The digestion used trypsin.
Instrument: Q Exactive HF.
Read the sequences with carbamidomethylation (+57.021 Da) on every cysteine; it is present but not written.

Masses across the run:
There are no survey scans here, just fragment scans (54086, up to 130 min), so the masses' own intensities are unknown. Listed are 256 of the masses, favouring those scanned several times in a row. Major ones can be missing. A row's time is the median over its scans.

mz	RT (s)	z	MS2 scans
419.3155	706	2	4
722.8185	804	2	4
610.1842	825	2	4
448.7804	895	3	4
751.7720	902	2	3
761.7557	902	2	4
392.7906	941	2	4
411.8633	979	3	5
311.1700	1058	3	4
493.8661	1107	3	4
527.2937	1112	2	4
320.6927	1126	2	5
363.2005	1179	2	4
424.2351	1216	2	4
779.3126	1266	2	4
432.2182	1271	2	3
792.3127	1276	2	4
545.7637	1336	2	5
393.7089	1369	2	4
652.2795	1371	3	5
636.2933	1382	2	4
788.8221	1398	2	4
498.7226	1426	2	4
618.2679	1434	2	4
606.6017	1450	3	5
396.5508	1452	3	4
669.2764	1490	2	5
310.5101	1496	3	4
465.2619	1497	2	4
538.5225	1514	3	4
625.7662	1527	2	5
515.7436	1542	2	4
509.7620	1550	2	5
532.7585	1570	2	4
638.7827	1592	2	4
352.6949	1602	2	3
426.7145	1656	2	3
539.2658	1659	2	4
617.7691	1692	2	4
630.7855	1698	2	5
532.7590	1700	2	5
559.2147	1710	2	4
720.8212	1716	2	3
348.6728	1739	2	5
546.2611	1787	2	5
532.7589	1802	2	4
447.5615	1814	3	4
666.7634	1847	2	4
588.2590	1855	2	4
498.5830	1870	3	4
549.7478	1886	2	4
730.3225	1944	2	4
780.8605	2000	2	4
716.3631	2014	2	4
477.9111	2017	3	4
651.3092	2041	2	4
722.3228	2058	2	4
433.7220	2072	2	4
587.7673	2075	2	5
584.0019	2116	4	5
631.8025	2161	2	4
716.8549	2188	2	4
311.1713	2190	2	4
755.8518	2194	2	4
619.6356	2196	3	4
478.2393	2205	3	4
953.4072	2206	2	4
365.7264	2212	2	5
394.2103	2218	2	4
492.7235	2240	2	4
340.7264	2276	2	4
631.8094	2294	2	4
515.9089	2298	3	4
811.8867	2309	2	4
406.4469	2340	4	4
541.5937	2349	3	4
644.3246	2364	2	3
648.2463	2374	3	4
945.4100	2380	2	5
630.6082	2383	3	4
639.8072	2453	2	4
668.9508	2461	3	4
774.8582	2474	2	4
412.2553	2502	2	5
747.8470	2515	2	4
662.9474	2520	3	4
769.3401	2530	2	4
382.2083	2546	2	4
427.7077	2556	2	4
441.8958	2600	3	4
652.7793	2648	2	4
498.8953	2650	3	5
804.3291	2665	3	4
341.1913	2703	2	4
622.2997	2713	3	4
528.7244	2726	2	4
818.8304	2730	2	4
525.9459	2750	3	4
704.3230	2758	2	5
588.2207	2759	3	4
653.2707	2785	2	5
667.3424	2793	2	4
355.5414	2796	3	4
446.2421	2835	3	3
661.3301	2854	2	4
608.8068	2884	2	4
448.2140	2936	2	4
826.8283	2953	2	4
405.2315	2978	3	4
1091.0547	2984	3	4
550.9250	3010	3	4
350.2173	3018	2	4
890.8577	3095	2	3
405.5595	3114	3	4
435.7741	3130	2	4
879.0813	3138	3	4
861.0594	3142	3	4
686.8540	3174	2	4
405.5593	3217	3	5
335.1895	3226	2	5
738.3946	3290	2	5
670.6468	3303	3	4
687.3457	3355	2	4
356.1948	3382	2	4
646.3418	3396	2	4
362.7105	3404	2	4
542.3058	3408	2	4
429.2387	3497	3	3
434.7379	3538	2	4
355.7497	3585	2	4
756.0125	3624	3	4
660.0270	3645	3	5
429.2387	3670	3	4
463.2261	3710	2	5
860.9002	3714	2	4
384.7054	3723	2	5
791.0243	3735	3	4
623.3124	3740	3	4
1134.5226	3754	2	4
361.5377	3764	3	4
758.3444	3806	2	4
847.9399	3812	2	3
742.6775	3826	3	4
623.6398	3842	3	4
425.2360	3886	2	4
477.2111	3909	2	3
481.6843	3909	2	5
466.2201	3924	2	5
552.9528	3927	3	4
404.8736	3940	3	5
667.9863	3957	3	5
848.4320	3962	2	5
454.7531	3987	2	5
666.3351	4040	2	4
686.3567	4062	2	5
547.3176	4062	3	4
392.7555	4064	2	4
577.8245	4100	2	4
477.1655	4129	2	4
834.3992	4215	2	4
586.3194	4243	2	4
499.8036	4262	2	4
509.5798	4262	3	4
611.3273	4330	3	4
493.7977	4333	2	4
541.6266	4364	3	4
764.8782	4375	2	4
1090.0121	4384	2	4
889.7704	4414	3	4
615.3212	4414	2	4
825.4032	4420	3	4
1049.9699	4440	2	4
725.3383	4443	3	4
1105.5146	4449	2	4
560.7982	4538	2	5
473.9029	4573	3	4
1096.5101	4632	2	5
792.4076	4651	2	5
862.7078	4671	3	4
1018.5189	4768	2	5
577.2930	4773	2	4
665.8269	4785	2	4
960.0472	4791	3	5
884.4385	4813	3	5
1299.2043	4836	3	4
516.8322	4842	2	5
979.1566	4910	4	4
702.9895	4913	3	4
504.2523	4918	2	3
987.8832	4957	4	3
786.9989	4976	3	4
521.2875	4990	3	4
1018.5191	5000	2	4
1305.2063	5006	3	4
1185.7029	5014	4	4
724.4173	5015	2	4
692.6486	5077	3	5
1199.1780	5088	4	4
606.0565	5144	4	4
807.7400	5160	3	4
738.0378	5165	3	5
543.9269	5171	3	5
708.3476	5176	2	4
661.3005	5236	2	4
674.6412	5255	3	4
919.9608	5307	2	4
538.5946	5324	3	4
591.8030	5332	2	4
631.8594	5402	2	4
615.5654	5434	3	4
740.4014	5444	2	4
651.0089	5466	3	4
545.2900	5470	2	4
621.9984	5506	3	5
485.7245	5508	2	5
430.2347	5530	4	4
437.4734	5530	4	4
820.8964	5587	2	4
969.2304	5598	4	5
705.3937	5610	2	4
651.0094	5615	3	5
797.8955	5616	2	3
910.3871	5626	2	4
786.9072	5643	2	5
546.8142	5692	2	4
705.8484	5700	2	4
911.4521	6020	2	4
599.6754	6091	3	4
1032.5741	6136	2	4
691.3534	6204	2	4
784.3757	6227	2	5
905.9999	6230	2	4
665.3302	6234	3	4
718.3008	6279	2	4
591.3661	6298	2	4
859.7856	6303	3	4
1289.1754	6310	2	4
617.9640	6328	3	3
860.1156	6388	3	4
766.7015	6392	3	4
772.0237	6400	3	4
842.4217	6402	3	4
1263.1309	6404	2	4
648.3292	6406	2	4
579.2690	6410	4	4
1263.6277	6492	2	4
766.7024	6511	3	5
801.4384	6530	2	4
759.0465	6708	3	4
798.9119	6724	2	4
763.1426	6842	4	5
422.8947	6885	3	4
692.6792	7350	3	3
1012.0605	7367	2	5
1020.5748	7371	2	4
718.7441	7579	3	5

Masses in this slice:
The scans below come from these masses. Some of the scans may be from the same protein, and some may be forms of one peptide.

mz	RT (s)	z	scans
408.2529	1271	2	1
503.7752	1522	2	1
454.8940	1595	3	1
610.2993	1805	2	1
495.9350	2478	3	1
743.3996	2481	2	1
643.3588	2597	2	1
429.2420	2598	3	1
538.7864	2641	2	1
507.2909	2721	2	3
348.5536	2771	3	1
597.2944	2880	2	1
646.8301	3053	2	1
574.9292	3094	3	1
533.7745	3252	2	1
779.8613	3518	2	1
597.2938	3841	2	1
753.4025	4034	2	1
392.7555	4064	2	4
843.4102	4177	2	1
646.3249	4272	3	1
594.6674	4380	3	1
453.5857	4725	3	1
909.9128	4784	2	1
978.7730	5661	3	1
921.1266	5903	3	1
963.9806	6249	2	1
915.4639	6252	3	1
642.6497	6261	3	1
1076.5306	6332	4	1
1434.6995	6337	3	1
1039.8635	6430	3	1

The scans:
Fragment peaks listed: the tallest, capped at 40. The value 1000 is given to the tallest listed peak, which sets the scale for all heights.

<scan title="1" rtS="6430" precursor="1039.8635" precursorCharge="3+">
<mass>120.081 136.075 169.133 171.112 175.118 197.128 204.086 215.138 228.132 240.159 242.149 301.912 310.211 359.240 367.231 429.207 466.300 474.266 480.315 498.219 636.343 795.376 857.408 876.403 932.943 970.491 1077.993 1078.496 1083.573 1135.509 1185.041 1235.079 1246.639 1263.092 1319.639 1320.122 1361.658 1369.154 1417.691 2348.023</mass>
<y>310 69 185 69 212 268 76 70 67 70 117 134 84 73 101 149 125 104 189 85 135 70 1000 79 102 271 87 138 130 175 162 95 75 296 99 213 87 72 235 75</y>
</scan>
Marked peaks: y1 175.12, y3 359.24, y4 474.27, y8 857.41, y8^2+ 429.21, y9 970.49, y10 1083.57, y11 1246.64, y12 1361.66, y20^2+ 1077.99, y21^2+ 1135.51, y22^2+ 1185.04, y24^2+ 1263.09, y25^2+ 1319.64, y26^2+ 1369.15, y27^2+ 1417.69, b2 171.11, b5 480.32, int. PV-28 169.13, int. PV 197.13, int. IPV 310.21, int. GIPV 367.23, int. PVIGV 466.30, immonium Y 136.08, y20^2+ 13C 1078.50
Candidate: LGIPVIGVVDTNSSPEGVDYIIPGNDDAIR + a sodium ion in place of a proton (+21.982 Da) (site open)
Probability: 0.90

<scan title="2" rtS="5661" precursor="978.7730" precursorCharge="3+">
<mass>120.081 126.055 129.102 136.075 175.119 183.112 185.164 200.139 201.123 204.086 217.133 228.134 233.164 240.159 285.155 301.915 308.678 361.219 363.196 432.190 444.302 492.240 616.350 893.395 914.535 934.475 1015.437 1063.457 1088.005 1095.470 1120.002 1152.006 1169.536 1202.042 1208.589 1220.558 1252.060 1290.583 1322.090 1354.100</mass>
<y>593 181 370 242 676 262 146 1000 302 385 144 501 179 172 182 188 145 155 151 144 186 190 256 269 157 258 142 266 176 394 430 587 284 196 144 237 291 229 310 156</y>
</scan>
Marked peaks: y1 175.12, y3 444.30, y5 616.35, y5^2+ 308.68, y18^2+ 1095.47, y19^2+ 1152.01, y21^2+ 1252.06, y23^2+ 1354.10, b2 228.13, b3 285.16, b4 432.19, y23-64^2+ 1322.09, a2 200.14, int. TV-18 183.11, int. TV 201.12, immonium F 120.08
Candidate: NLGM[+15.9949]TVICDDNMM[+31.9898]IEGIFTDGDLRR
Probability: 0.20
Other contenders: NLGM[+15.9949]TVICDDNM[+31.9898]MIEGIFTDGDLRR, 0.15; other, 0.65
Positional isomers that this scan does not fully resolve.

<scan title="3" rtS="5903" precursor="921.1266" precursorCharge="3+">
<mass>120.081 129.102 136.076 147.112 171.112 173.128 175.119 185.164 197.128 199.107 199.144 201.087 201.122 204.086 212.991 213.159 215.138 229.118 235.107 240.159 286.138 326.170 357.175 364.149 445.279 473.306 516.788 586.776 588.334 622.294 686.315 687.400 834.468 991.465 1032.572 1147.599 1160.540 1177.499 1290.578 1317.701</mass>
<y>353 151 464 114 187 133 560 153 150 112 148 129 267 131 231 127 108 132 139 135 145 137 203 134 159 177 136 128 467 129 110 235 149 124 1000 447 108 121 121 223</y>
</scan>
Marked peaks: y1 147.11, y5 473.31, y6 588.33, y7 687.40, y8 834.47, y10 1032.57, y10^2+ 516.79, y11 1147.60, y13 1317.70, y1-18 129.10, b3-18 286.14, b10-18 991.47, int. GL 171.11, int. SI-28 173.13, int. LV-28 185.16, int. PT 199.11, int. AE 201.09, int. SI 201.12, int. LV 213.16, int. LD 229.12, int. YA 235.11, int. LDP 326.17, int. AGLD 357.18, int. YAE 364.15, immonium F 120.08, immonium Y 136.08
Candidate: TTTTAM[+15.9949]VSSIYAEAGLDPTFVN[+0.9840]GGLVK at M+1
Probability: 0.65
Other contenders: other, 0.35

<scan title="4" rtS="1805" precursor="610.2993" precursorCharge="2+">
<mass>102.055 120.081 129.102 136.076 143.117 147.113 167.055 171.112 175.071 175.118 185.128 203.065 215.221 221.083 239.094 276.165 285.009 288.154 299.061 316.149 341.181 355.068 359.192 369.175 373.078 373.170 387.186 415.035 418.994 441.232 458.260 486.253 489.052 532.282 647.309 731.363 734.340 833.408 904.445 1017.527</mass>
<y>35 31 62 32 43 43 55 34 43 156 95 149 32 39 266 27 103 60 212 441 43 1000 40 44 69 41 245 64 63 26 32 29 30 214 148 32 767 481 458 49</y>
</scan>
Marked peaks: y1 175.12, y2 276.17, y4 532.28, y5 647.31, y6 734.34, y7 833.41, y8 904.45, y9 1017.53, b2 203.07, b3 316.15, b4 387.19, b5 486.25, b4-18 369.18, a2 175.07, a3 288.15, a4 359.19, a5 458.26, int. AV-28 143.12, int. AV 171.11, int. LA 185.13, int. AVSD 373.17
Candidate: SDLAVSDQQTR
Probability: 0.99

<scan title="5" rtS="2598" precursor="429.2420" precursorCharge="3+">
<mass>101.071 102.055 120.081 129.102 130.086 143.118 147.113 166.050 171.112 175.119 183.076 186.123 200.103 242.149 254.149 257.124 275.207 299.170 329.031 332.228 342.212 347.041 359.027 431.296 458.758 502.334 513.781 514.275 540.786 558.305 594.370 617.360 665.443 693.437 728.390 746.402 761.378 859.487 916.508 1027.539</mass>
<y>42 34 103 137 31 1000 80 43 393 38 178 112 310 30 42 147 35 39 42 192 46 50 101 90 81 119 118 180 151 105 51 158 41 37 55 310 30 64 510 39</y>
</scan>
Marked peaks: y1 147.11, y2 275.21, y3 332.23, y4 431.30, y5 502.33, y6 617.36, y7 746.40, y8 859.49, y9 916.51, y9^2+ 458.76, y11^2+ 558.31, b2 171.11, b3 242.15, y1-18 129.10, y1-17 130.09, y7-18 728.39, y10-17 1027.54, y10-18^2+ 513.78, y10-17^2+ 514.28, a2 143.12, int. GK 186.12, int. AQ 200.10, int. AQG 257.12, int. VAQ 299.17, immonium Q 101.07, immonium E 102.06
Candidate: AVAQGIEDAVGKK
Probability: 0.99

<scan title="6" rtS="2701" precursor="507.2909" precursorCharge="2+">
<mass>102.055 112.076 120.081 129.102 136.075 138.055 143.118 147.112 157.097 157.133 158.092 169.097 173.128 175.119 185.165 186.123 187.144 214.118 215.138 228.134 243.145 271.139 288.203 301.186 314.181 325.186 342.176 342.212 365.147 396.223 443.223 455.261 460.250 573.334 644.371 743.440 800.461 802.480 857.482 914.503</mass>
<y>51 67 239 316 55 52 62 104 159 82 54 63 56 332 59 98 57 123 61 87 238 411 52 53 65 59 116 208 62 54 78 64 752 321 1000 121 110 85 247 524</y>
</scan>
Marked peaks: y1 147.11, y7 743.44, y8 800.46, y9 857.48, y10 914.50, b2 157.10, b3 214.12, b4 271.14, b5 342.18, b6 455.26, y3-18 314.18, a2 129.10, a3 186.12, a4 243.15
Candidate: VGGGAIQVQGK
Probability: 0.90
Other contenders: VGGGAIVQQGK, 0.05
The peaks leave doubt about the order of one residue pair.

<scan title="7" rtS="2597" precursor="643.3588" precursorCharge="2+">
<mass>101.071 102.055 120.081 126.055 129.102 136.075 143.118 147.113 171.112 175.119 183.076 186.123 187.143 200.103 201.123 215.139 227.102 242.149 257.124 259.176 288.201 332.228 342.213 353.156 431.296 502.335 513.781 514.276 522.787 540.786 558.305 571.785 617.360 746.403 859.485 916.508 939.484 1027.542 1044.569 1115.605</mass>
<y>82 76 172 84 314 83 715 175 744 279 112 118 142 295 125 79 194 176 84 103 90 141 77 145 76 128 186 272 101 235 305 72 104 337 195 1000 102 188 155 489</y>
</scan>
Same neutral mass as scan 5, at another charge and at about the same time. Shared peaks include scan 5's y3, y4, y5, y6, y7, y8, y9 and y11^2+.
Marked peaks: y1 147.11, y3 332.23, y4 431.30, y5 502.34, y6 617.36, y7 746.40, y8 859.49, y9 916.51, y10 1044.57, y10^2+ 522.79, y11 1115.61, y11^2+ 558.31, b2 171.11, b3 242.15, y1-18 129.10, y10-17 1027.54, y10-18^2+ 513.78, y10-17^2+ 514.28, a2 143.12, int. GK 186.12, int. AQ 200.10, int. AQG 257.12, immonium Q 101.07, immonium E 102.06
Candidate: AVAQGIEDAVGKK
Probability: 0.99

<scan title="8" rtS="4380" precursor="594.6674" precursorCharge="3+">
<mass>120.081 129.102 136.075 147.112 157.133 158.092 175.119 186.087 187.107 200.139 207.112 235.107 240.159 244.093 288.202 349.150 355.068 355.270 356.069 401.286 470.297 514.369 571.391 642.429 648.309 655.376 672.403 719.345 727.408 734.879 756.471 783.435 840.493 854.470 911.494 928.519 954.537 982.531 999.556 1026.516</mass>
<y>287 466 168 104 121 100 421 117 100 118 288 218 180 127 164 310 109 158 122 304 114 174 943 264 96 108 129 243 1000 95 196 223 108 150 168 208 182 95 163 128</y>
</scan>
Marked peaks: y1 175.12, y2 288.20, y3 401.29, y4 514.37, y5 571.39, y6 642.43, y7 756.47, y9 928.52, y10 999.56, b3 355.27, b4 470.30, b6 655.38, b7 783.44, b8 854.47, b9 911.49, b10 1026.52, y1-17 158.09, y10-17 982.53, int. QG 186.09, int. DQ 244.09
Candidate: KLLDQGQAGDNAGLLLR
Probability: 0.75
Other contenders: other, 0.25

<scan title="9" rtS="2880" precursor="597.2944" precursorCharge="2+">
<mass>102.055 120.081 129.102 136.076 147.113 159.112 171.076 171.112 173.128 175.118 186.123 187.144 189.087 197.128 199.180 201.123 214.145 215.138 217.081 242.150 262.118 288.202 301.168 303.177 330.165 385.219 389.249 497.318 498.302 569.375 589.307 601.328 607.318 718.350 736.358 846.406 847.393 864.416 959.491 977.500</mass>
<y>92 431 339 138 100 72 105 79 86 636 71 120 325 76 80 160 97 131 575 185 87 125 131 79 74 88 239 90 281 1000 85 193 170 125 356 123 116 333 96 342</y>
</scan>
Marked peaks: y1 175.12, y3 389.25, y4 607.32, y7 864.42, y8 977.50, b2 217.08, b3 330.17, y4-18 589.31, y7-18 846.41, y7-17 847.39, y8-18 959.49, a2 189.09
Candidate: TDLADAW[+31.9898]LTR
Probability: 0.90

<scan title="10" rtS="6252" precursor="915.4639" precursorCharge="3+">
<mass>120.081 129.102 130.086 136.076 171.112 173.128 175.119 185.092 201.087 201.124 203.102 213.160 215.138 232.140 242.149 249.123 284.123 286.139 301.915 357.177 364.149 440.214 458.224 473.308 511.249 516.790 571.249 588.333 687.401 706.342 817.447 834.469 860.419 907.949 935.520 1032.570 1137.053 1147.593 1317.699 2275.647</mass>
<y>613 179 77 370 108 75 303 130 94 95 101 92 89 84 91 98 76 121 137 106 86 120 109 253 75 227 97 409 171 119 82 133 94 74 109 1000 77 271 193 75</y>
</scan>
Marked peaks: y5 473.31, y6 588.33, y7 687.40, y8 834.47, y9 935.52, y10 1032.57, y10^2+ 516.79, y11 1147.59, y13 1317.70, b2 203.10, b7 706.34, y1-18 129.10, y1-17 130.09, y8-17 817.45, b2-18 185.09, b3-18 286.14, b5-18 458.22, int. GL 171.11, int. SI-28 173.13, int. AE 201.09, int. SI 201.12, int. LV 213.16, int. AGL 242.15, int. TF 249.12, int. AGLD 357.18, int. YAE 364.15, immonium F 120.08, immonium Y 136.08
Candidate: TTTTAMVSSIYAEAGLDPTFVN[+0.9840]GGLVK
Probability: 0.90

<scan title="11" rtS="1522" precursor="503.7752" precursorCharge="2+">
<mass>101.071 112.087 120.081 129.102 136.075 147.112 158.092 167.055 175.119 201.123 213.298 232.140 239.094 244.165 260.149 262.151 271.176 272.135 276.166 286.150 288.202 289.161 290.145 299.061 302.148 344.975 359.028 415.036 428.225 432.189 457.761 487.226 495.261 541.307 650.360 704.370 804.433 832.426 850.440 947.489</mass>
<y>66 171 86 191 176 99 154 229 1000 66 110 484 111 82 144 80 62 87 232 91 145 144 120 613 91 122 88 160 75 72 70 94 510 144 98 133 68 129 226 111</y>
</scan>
Marked peaks: y1 175.12, y5 650.36, y7 850.44, b4 428.23, b5 541.31, b6 704.37, b7 832.43, y1-17 158.09, y2-17 286.15, b5-18^2+ 262.15, a7 804.43, prec-17^2+ 495.26, immonium Q 101.07, immonium R-17 112.09, immonium Y 136.08
Candidate: RAEALYQR
Probability: 0.99

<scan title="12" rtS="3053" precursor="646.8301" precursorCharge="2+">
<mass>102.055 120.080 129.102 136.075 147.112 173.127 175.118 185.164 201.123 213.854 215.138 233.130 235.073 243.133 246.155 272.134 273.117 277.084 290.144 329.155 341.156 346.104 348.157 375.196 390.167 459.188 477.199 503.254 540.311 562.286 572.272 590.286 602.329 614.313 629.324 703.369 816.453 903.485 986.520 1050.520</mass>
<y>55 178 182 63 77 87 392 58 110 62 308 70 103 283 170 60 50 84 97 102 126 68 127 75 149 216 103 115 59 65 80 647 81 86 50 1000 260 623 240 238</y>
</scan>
Marked peaks: y1 175.12, y2 246.16, y3 375.20, y4 503.25, y7 816.45, y8 903.49, y9 1050.52, b2 243.13, b3 390.17, b4 477.20, b5 590.29, b6 703.37, y9-64 986.52, b4-18 459.19, b5-18 572.27, a2 215.14, a5 562.29, int. SI-28 173.13, int. SI 201.12, int. M[+15.9949]S 235.07, int. EM[+15.9949] 277.08, int. M[+15.9949]SI 348.16, immonium E 102.06
Candidate: LEM[+15.9949]SILSQEAR
Probability: 0.99

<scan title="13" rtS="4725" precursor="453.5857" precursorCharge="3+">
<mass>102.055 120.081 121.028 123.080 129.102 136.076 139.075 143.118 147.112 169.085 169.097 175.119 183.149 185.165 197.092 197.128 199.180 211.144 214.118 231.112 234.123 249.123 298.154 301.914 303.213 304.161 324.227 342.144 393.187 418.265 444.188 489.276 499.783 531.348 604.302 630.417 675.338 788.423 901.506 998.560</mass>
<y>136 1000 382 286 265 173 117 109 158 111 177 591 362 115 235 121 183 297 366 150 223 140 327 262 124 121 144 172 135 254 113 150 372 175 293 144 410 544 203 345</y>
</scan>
Marked peaks: y1 147.11, y2 303.21, y4 489.28, y5 604.30, y6 675.34, y7 788.42, y8 901.51, y9 998.56, y9^2+ 499.78, b2 214.12, y1-18 129.10, b2-17 197.09, int. PI-28 183.15, int. PI 211.14, int. PIL 324.23, immonium F 120.08
Candidate: VNFPILADADRK
Probability: 0.99

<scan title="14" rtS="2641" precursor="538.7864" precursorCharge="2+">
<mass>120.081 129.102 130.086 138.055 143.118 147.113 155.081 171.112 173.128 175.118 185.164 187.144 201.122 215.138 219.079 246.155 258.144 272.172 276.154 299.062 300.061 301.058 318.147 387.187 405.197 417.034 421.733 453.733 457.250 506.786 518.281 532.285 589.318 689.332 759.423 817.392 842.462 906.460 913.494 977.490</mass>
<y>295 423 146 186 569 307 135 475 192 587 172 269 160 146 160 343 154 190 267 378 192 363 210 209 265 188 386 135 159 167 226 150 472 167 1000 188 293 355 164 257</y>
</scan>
Marked peaks: y1 147.11, y2 276.15, y3 405.20, y4 518.28, y5 589.32, y7 759.42, y8 906.46, y8^2+ 453.73, y9 977.49, b2 171.11, b3 318.15, y1-18 129.10, y1-17 130.09, y2-18 258.14, y3-18 387.19, y8-64 842.46, y8-64^2+ 421.73, y9-64 913.49, a2 143.12, prec-64^2+ 506.79, int. AM[+15.9949] 219.08
Candidate: VAM[+15.9949]GLAIEEK
Probability: 0.99

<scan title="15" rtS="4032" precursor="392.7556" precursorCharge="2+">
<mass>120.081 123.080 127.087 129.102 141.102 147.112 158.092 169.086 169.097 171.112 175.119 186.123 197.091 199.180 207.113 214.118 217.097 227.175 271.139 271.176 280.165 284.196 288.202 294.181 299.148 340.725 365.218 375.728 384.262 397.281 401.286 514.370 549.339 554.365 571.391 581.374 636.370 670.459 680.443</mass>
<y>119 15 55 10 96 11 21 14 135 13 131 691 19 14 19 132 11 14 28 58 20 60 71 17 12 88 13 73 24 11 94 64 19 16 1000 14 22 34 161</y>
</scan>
Marked peaks: y1 175.12, y2 288.20, y3 401.29, y4 514.37, y5 571.39, b2 214.12, b3 271.14, y1-17 158.09, y2-17 271.18, y3-17 384.26, y5-17 554.37, b2-17 197.09, a2 186.12, int. GI 171.11, int. II-28 199.18, int. II 227.18, int. GII 284.20, int. GIIL 397.28
Candidate: VNGIILR
Probability: 0.40
Other contenders: VNGLLLR, 0.40; other, 0.20
I/L variants: identical fragment masses.

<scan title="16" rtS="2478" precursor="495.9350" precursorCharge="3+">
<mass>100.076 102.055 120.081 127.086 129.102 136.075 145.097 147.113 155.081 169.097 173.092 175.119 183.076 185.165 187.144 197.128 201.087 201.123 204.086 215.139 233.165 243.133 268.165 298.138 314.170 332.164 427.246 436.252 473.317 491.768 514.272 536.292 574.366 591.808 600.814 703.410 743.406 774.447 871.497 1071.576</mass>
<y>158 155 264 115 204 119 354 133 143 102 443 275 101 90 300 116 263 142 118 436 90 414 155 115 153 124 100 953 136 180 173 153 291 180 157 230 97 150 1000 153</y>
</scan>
Marked peaks: nothing assigned
Candidate: unassigned

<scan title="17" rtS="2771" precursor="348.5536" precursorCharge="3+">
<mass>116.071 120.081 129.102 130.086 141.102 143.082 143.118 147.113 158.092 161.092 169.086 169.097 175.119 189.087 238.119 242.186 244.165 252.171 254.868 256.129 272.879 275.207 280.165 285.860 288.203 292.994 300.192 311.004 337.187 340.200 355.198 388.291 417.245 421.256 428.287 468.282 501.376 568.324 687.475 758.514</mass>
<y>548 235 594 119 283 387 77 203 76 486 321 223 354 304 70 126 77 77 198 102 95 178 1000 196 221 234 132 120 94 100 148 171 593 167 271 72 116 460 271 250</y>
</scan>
Marked peaks: y1 147.11, y2 275.21, y3 388.29, y4 501.38, y6 687.48, y7 758.51, y8^2+ 428.29, y8^3+ 285.86, b2 189.09, y1-18 129.10, y1-17 130.09, a2 161.09, int. PAS-18 238.12, int. PAS 256.13, int. SVL 300.19, int. PASV 355.20, int. PASVL 468.28
Candidate: STPASVLLKK
Probability: 0.99

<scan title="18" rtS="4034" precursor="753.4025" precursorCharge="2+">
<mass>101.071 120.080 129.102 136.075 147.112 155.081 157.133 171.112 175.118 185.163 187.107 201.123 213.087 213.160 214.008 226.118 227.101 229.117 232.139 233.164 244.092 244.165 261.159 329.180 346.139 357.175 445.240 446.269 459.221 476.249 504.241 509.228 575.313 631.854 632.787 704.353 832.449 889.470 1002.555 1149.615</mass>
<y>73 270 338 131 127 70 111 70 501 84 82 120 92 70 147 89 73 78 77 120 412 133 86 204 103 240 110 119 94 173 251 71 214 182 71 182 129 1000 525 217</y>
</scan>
Marked peaks: y1 175.12, y4 446.27, y5 575.31, y6 704.35, y7 832.45, y8 889.47, y8^2+ 445.24, y9 1002.56, y10 1149.62, y11^2+ 631.85, b3 244.09, b4 357.18, b5 504.24, a2 101.07, a4 329.18, a5 476.25, int. IG 171.11, int. SL 201.12, int. DL 229.12, int. LF-28 233.16, int. LF 261.16, immonium F 120.08
Candidate: AGDLFIGKEEASLR
Probability: 0.99

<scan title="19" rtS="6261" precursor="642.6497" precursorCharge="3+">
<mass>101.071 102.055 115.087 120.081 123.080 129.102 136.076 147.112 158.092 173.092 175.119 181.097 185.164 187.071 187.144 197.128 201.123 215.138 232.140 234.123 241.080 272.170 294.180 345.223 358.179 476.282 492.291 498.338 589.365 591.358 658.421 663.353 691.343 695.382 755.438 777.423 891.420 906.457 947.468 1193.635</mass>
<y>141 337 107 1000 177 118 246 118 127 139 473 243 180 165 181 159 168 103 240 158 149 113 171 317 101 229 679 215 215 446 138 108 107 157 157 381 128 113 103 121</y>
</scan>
Marked peaks: y1 175.12, y2 232.14, y3 345.22, y4 492.29, y5 591.36, y7 777.42, y8 906.46, b6 691.34, b8 891.42, y1-17 158.09, a6 663.35, int. EG 187.07, int. PLM[+15.9949] 358.18, immonium E 102.06, immonium F 120.08, immonium Y 136.08
Candidate: LGPLM[+15.9949]YAEEEGEVFLGR
Probability: 0.99

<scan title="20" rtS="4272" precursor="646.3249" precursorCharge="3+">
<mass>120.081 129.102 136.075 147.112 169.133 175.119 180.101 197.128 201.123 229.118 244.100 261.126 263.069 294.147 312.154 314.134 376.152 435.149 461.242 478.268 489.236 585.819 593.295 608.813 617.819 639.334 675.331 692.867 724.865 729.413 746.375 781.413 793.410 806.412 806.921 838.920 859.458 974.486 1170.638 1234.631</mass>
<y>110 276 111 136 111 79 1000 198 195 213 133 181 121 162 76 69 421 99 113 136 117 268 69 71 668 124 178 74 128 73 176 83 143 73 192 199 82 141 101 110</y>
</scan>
Marked peaks: y1 147.11, y2 294.15, y4 478.27, y5 593.30, y7 793.41, y11 1234.63, y11^2+ 617.82, y12^2+ 675.33, y13^2+ 724.87, y14^2+ 781.41, y15^2+ 838.92, b2 261.13, b3 376.15, b4 489.24, y1-18 129.10, y4-17 461.24, y7-64 729.41, y11-64 1170.64, y11-64^2+ 585.82, y11-18^2+ 608.81, y13-64^2+ 692.87, y15-64^2+ 806.92, b2-64 197.13, b3-64 312.15, b6-64 639.33, int. TV 201.12, int. DI 229.12, int. M[+15.9949]D 263.07, int. DPT 314.13
Candidate: LM[+15.9949]DIVDPTDKTVDALM[+15.9949]K
Probability: 0.99

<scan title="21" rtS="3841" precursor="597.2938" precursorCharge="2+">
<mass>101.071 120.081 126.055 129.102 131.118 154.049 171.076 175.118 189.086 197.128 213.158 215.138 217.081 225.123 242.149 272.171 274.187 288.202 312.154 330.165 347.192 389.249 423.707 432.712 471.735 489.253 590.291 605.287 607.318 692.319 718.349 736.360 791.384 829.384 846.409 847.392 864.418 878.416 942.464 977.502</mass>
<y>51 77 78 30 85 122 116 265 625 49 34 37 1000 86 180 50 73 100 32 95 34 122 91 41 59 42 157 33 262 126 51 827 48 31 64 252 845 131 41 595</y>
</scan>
Same precursor as scan 9, but 16 min later. The peaks in common include that scan's b2, b3, y1, y3, y4, y7 and y8.
Marked peaks: y1 175.12, y3 389.25, y4 607.32, y7 864.42, y7^2+ 432.71, y8 977.50, y8^2+ 489.25, b2 217.08, b3 330.17, y4-17 590.29, y7-18 846.41, y7-17 847.39, y7-18^2+ 423.71, b3-18 312.15, a2 189.09, int. LT-18 197.13, int. LT 215.14
Candidate: TDLADAW[+31.9898]LTR
Probability: 0.90

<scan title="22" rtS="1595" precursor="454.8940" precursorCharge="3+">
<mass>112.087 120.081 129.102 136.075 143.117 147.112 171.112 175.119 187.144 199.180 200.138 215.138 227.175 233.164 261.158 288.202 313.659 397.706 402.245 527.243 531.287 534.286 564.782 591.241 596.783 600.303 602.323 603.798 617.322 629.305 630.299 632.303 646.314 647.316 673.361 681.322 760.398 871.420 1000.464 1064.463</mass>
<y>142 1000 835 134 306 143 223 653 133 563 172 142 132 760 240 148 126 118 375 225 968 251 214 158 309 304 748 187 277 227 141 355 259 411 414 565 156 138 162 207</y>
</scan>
Marked peaks: y1 175.12, y4 531.29, y5 602.32, y6 673.36, y9 1064.46, y10^2+ 596.78, y11^2+ 632.30, b2 171.11, y8-64 871.42, y9-64 1000.46, y10-64^2+ 564.78, y11-64^2+ 600.30, a2 143.12, immonium R-17 112.09
Candidate: VAKEDM[+15.9949]AAE[+14.0157]NVR
Probability: 0.45
Other contenders: VAKEDM[+15.9949]AAENVR[+14.0157], 0.10; other, 0.45
Positional isomers that this scan does not fully resolve.

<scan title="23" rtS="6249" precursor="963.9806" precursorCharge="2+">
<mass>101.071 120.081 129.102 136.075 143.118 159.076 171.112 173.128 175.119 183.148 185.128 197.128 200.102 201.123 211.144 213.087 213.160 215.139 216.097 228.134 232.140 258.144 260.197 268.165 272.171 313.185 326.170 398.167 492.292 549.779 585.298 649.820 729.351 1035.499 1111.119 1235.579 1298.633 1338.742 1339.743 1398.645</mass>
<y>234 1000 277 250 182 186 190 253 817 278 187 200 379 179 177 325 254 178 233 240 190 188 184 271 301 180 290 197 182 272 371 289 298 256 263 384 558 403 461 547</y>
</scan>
Marked peaks: y1 175.12, y2 232.14, y4 492.29, y9 1035.50, y11 1235.58, y12 1398.65, b2 171.11, b3 268.17, a2 143.12, immonium F 120.08, immonium Y 136.08
Candidate: LGPLM[+15.9949]YAEEEGEVFLGR at M+1
Probability: 0.90

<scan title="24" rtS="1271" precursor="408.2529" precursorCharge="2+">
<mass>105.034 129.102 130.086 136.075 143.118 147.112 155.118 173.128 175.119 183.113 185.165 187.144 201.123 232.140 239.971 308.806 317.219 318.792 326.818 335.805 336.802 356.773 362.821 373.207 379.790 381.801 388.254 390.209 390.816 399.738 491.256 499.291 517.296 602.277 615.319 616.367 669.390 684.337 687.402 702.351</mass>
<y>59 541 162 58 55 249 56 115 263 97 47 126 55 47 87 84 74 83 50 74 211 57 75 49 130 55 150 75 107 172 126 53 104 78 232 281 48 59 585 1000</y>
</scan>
Marked peaks: y1 147.11, y3 317.22, y4 388.25, y5 517.30, y6 616.37, y7 687.40, b5 499.29, b7 669.39, y1-18 129.10, y1-17 130.09, b2-17 183.11, prec-17^2+ 399.74
Candidate: KAVEAGLK
Probability: 0.99

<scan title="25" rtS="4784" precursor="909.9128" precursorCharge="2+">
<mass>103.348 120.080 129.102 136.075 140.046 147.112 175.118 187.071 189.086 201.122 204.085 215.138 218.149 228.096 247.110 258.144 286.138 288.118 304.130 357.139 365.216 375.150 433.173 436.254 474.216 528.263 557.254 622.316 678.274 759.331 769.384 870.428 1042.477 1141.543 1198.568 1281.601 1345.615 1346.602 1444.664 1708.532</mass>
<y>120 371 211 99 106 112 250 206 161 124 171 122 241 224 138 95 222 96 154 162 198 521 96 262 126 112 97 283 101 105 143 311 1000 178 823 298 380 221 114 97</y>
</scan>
Marked peaks: y1 147.11, y2 218.15, y3 365.22, y4 436.25, y6 622.32, y7 769.38, y8 870.43, y10 1042.48, y11 1141.54, y12 1198.57, y14 1444.66, b2 189.09, b4 375.15, b5 474.22, b7 678.27, y1-18 129.10, y2-17 201.12, y13-64 1281.60, b3-18 228.10, b4-18 357.14, b6-64 557.25, b8-18 759.33, int. GE 187.07, int. VM[+15.9949] 247.11, int. GEV 286.14, int. TGE 288.12, int. VM[+15.9949]G 304.13, int. GEVM[+15.9949] 433.17, immonium F 120.08
Candidate: STGEVM[+15.9949]GVGDTFGEAFAK
Probability: 0.99

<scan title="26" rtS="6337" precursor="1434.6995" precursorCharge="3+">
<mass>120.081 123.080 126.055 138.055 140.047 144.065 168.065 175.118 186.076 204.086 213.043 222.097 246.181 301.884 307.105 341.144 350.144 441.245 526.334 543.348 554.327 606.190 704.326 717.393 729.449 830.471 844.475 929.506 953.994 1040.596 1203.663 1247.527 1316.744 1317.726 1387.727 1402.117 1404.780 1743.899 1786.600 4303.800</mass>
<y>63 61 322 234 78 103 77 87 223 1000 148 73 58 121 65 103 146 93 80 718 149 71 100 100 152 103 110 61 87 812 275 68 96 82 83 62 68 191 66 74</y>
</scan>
Marked peaks: y2 246.18, y5 543.35, y7 729.45, y8 844.48, y10 1040.60, y11 1203.66, y12 1316.74, y16 1743.90, y17^2+ 953.99, b5 441.25, b6 554.33, b7 717.39, b8 830.47, b13 1387.73, a6 526.33, int. PDQ 341.14, int. PDQSLY 704.33
Candidate: AGIQAIYLSGWQVAADNNSAESM[+15.9949]YPDQSLYPVDSVPTVVK at M+2
Probability: 0.85
Other contenders: other, 0.15

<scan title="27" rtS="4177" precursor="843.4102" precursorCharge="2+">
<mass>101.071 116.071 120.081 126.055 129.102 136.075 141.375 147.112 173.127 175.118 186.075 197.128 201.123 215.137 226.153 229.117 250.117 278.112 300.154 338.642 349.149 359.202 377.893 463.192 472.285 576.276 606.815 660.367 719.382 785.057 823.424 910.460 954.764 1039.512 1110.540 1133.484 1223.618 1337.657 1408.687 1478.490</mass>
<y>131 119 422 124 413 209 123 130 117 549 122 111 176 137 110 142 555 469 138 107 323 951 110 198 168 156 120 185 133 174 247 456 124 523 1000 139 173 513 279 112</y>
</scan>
Marked peaks: y1 175.12, y3 359.20, y4 472.29, y6 660.37, y7 823.42, y8 910.46, y9 1039.51, y10 1110.54, y11 1223.62, y12 1337.66, y13 1408.69, b2 278.11, b3 349.15, b4 463.19, b5 576.28, a2 250.12, int. TI-18 197.13, int. TI 215.14, immonium Y 136.08
Candidate: NYANLAESYSTIPSR
Probability: 0.99

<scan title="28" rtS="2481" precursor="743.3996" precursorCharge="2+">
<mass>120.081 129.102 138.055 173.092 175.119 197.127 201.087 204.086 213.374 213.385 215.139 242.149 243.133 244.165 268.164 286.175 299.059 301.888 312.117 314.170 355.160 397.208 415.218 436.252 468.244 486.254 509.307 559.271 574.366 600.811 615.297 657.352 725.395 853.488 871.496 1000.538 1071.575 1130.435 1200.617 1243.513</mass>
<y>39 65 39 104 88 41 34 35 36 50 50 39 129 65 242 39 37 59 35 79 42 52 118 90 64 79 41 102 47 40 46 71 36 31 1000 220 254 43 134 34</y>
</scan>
Marked peaks: nothing assigned
Candidate: no confident match

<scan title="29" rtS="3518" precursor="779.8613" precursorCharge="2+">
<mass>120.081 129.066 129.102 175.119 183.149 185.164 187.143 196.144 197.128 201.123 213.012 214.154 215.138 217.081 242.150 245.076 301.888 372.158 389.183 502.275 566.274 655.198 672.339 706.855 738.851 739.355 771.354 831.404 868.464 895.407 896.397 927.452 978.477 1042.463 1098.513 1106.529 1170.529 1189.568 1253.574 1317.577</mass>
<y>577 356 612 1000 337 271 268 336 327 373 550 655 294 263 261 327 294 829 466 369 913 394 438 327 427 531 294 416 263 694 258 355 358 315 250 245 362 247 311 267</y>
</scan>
Marked peaks: y1 175.12, y4 566.27, y7 895.41, y8 1042.46, y9 1170.53, y10 1317.58, b2 242.15, b3 389.18, y4-64 502.28, y7-64 831.40, y8-64 978.48, y9-64 1106.53, y10-64 1253.57, b3-17 372.16, a2 214.15, prec-17^2+ 771.35, immonium F 120.08
Candidate: QIM[+15.9949]QFNTNPM[+15.9949]FR
Probability: 0.99

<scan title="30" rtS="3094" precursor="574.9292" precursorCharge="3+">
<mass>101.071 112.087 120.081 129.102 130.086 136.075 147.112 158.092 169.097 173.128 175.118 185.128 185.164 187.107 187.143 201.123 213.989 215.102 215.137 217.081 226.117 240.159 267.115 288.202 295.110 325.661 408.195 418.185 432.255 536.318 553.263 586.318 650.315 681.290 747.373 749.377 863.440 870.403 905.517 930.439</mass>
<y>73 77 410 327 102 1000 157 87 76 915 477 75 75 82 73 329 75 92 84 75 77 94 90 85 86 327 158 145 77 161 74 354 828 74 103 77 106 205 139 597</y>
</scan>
Marked peaks: y1 147.11, y5 553.26, y6 650.32, y6^2+ 325.66, y8 870.40, b2 295.11, b3 408.20, b6 681.29, y1-18 129.10, y1-17 130.09, y2-17 201.12, y6-64 586.32, y7-64 749.38, a2 267.12, int. SE 217.08, immonium F 120.08, immonium Y 136.08
Candidate: M[+15.9949]FISEGATGYPSM[+15.9949]TAK
Probability: 0.90

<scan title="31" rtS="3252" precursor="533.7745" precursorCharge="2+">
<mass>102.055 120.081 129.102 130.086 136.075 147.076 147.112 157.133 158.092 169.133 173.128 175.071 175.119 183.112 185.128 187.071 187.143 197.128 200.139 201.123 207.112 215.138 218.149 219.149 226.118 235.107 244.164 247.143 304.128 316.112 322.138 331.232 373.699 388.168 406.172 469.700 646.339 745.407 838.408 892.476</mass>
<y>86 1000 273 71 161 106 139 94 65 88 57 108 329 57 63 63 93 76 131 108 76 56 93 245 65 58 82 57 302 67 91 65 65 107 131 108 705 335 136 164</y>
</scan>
Marked peaks: y1 147.11, y2 218.15, y3 331.23, y6 646.34, y7 745.41, y8 892.48, b2 175.07, b3 322.14, y1-18 129.10, y1-17 130.09, y2-18 200.14, y2-17 201.12, b3-18 304.13, a2 147.08, int. LA-28 157.13, int. LA 185.13, int. GE 187.07, int. SF-28 207.11, int. FV-28 219.15, int. SF 235.11, int. FV 247.14, int. GEE 316.11, immonium E 102.06, immonium F 120.08
Candidate: SSFVGEELAK
Probability: 0.99

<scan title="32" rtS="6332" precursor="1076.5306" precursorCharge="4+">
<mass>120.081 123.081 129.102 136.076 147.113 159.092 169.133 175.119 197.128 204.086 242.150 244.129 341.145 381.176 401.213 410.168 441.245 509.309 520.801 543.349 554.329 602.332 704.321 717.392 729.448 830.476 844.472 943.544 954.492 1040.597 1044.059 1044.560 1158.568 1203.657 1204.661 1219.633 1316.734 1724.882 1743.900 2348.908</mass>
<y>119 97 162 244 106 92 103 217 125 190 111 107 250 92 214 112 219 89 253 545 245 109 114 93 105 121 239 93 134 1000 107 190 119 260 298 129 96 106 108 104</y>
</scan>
Marked peaks: y1 147.11, y5 543.35, y7 729.45, y8 844.47, y9 943.54, y10 1040.60, y10^2+ 520.80, y11 1203.66, y11^2+ 602.33, y12 1316.73, y16 1743.90, b3 242.15, b5 441.25, b6 554.33, b7 717.39, b8 830.48, y1-18 129.10, int. PV-28 169.13, int. PV 197.13, int. PDQ 341.15, int. PDQSLY 704.32, immonium Y 136.08, immonium W 159.09, y11 13C 1204.66
Candidate: AGIQAIYLSGWQVAADNNSAESM[+15.9949]YPDQSLYPVDSVPTVVK at M+3
Probability: 0.65
Other contenders: AGIQAIYLSGW[+15.9949]QVAADNNSAESMYPDQSLYPVDSVPTVVK at M+3, 0.20; other, 0.15
Positional isomers that this scan does not fully resolve.

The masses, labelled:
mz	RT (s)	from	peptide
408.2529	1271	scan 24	KAVEAGLK
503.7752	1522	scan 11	RAEALYQR
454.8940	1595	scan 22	VAKEDM[+15.9949]AAE[+14.0157]NVR (only a guess)
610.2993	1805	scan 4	SDLAVSDQQTR
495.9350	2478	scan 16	unknown
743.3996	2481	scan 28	unknown
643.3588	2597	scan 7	AVAQGIEDAVGKK
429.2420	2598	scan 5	AVAQGIEDAVGKK
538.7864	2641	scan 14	VAM[+15.9949]GLAIEEK
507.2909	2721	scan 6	VGGGAIQVQGK
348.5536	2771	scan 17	STPASVLLKK
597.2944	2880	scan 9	TDLADAW[+31.9898]LTR
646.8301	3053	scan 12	LEM[+15.9949]SILSQEAR
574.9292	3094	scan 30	M[+15.9949]FISEGATGYPSM[+15.9949]TAK
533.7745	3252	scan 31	SSFVGEELAK
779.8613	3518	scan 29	QIM[+15.9949]QFNTNPM[+15.9949]FR
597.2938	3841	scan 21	TDLADAW[+31.9898]LTR
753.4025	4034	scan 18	AGDLFIGKEEASLR
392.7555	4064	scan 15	VNGIILR (only a guess)
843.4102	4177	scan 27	NYANLAESYSTIPSR
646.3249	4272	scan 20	LM[+15.9949]DIVDPTDKTVDALM[+15.9949]K
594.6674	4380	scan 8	KLLDQGQAGDNAGLLLR (uncertain)
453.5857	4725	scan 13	VNFPILADADRK
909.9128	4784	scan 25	STGEVM[+15.9949]GVGDTFGEAFAK
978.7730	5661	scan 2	NLGM[+15.9949]TVICDDNMM[+31.9898]IEGIFTDGDLRR (only a guess)
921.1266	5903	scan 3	TTTTAM[+15.9949]VSSIYAEAGLDPTFVN[+0.9840]GGLVK at M+1 (uncertain)
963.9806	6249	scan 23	LGPLM[+15.9949]YAEEEGEVFLGR at M+1
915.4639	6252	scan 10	TTTTAMVSSIYAEAGLDPTFVN[+0.9840]GGLVK
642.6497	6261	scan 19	LGPLM[+15.9949]YAEEEGEVFLGR
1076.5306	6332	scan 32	AGIQAIYLSGWQVAADNNSAESM[+15.9949]YPDQSLYPVDSVPTVVK at M+3 (site uncertain)
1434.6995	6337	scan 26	AGIQAIYLSGWQVAADNNSAESM[+15.9949]YPDQSLYPVDSVPTVVK at M+2
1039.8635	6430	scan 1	LGIPVIGVVDTNSSPEGVDYIIPGNDDAIR with a sodium ion in place of a proton (+21.982 Da); the site is not settled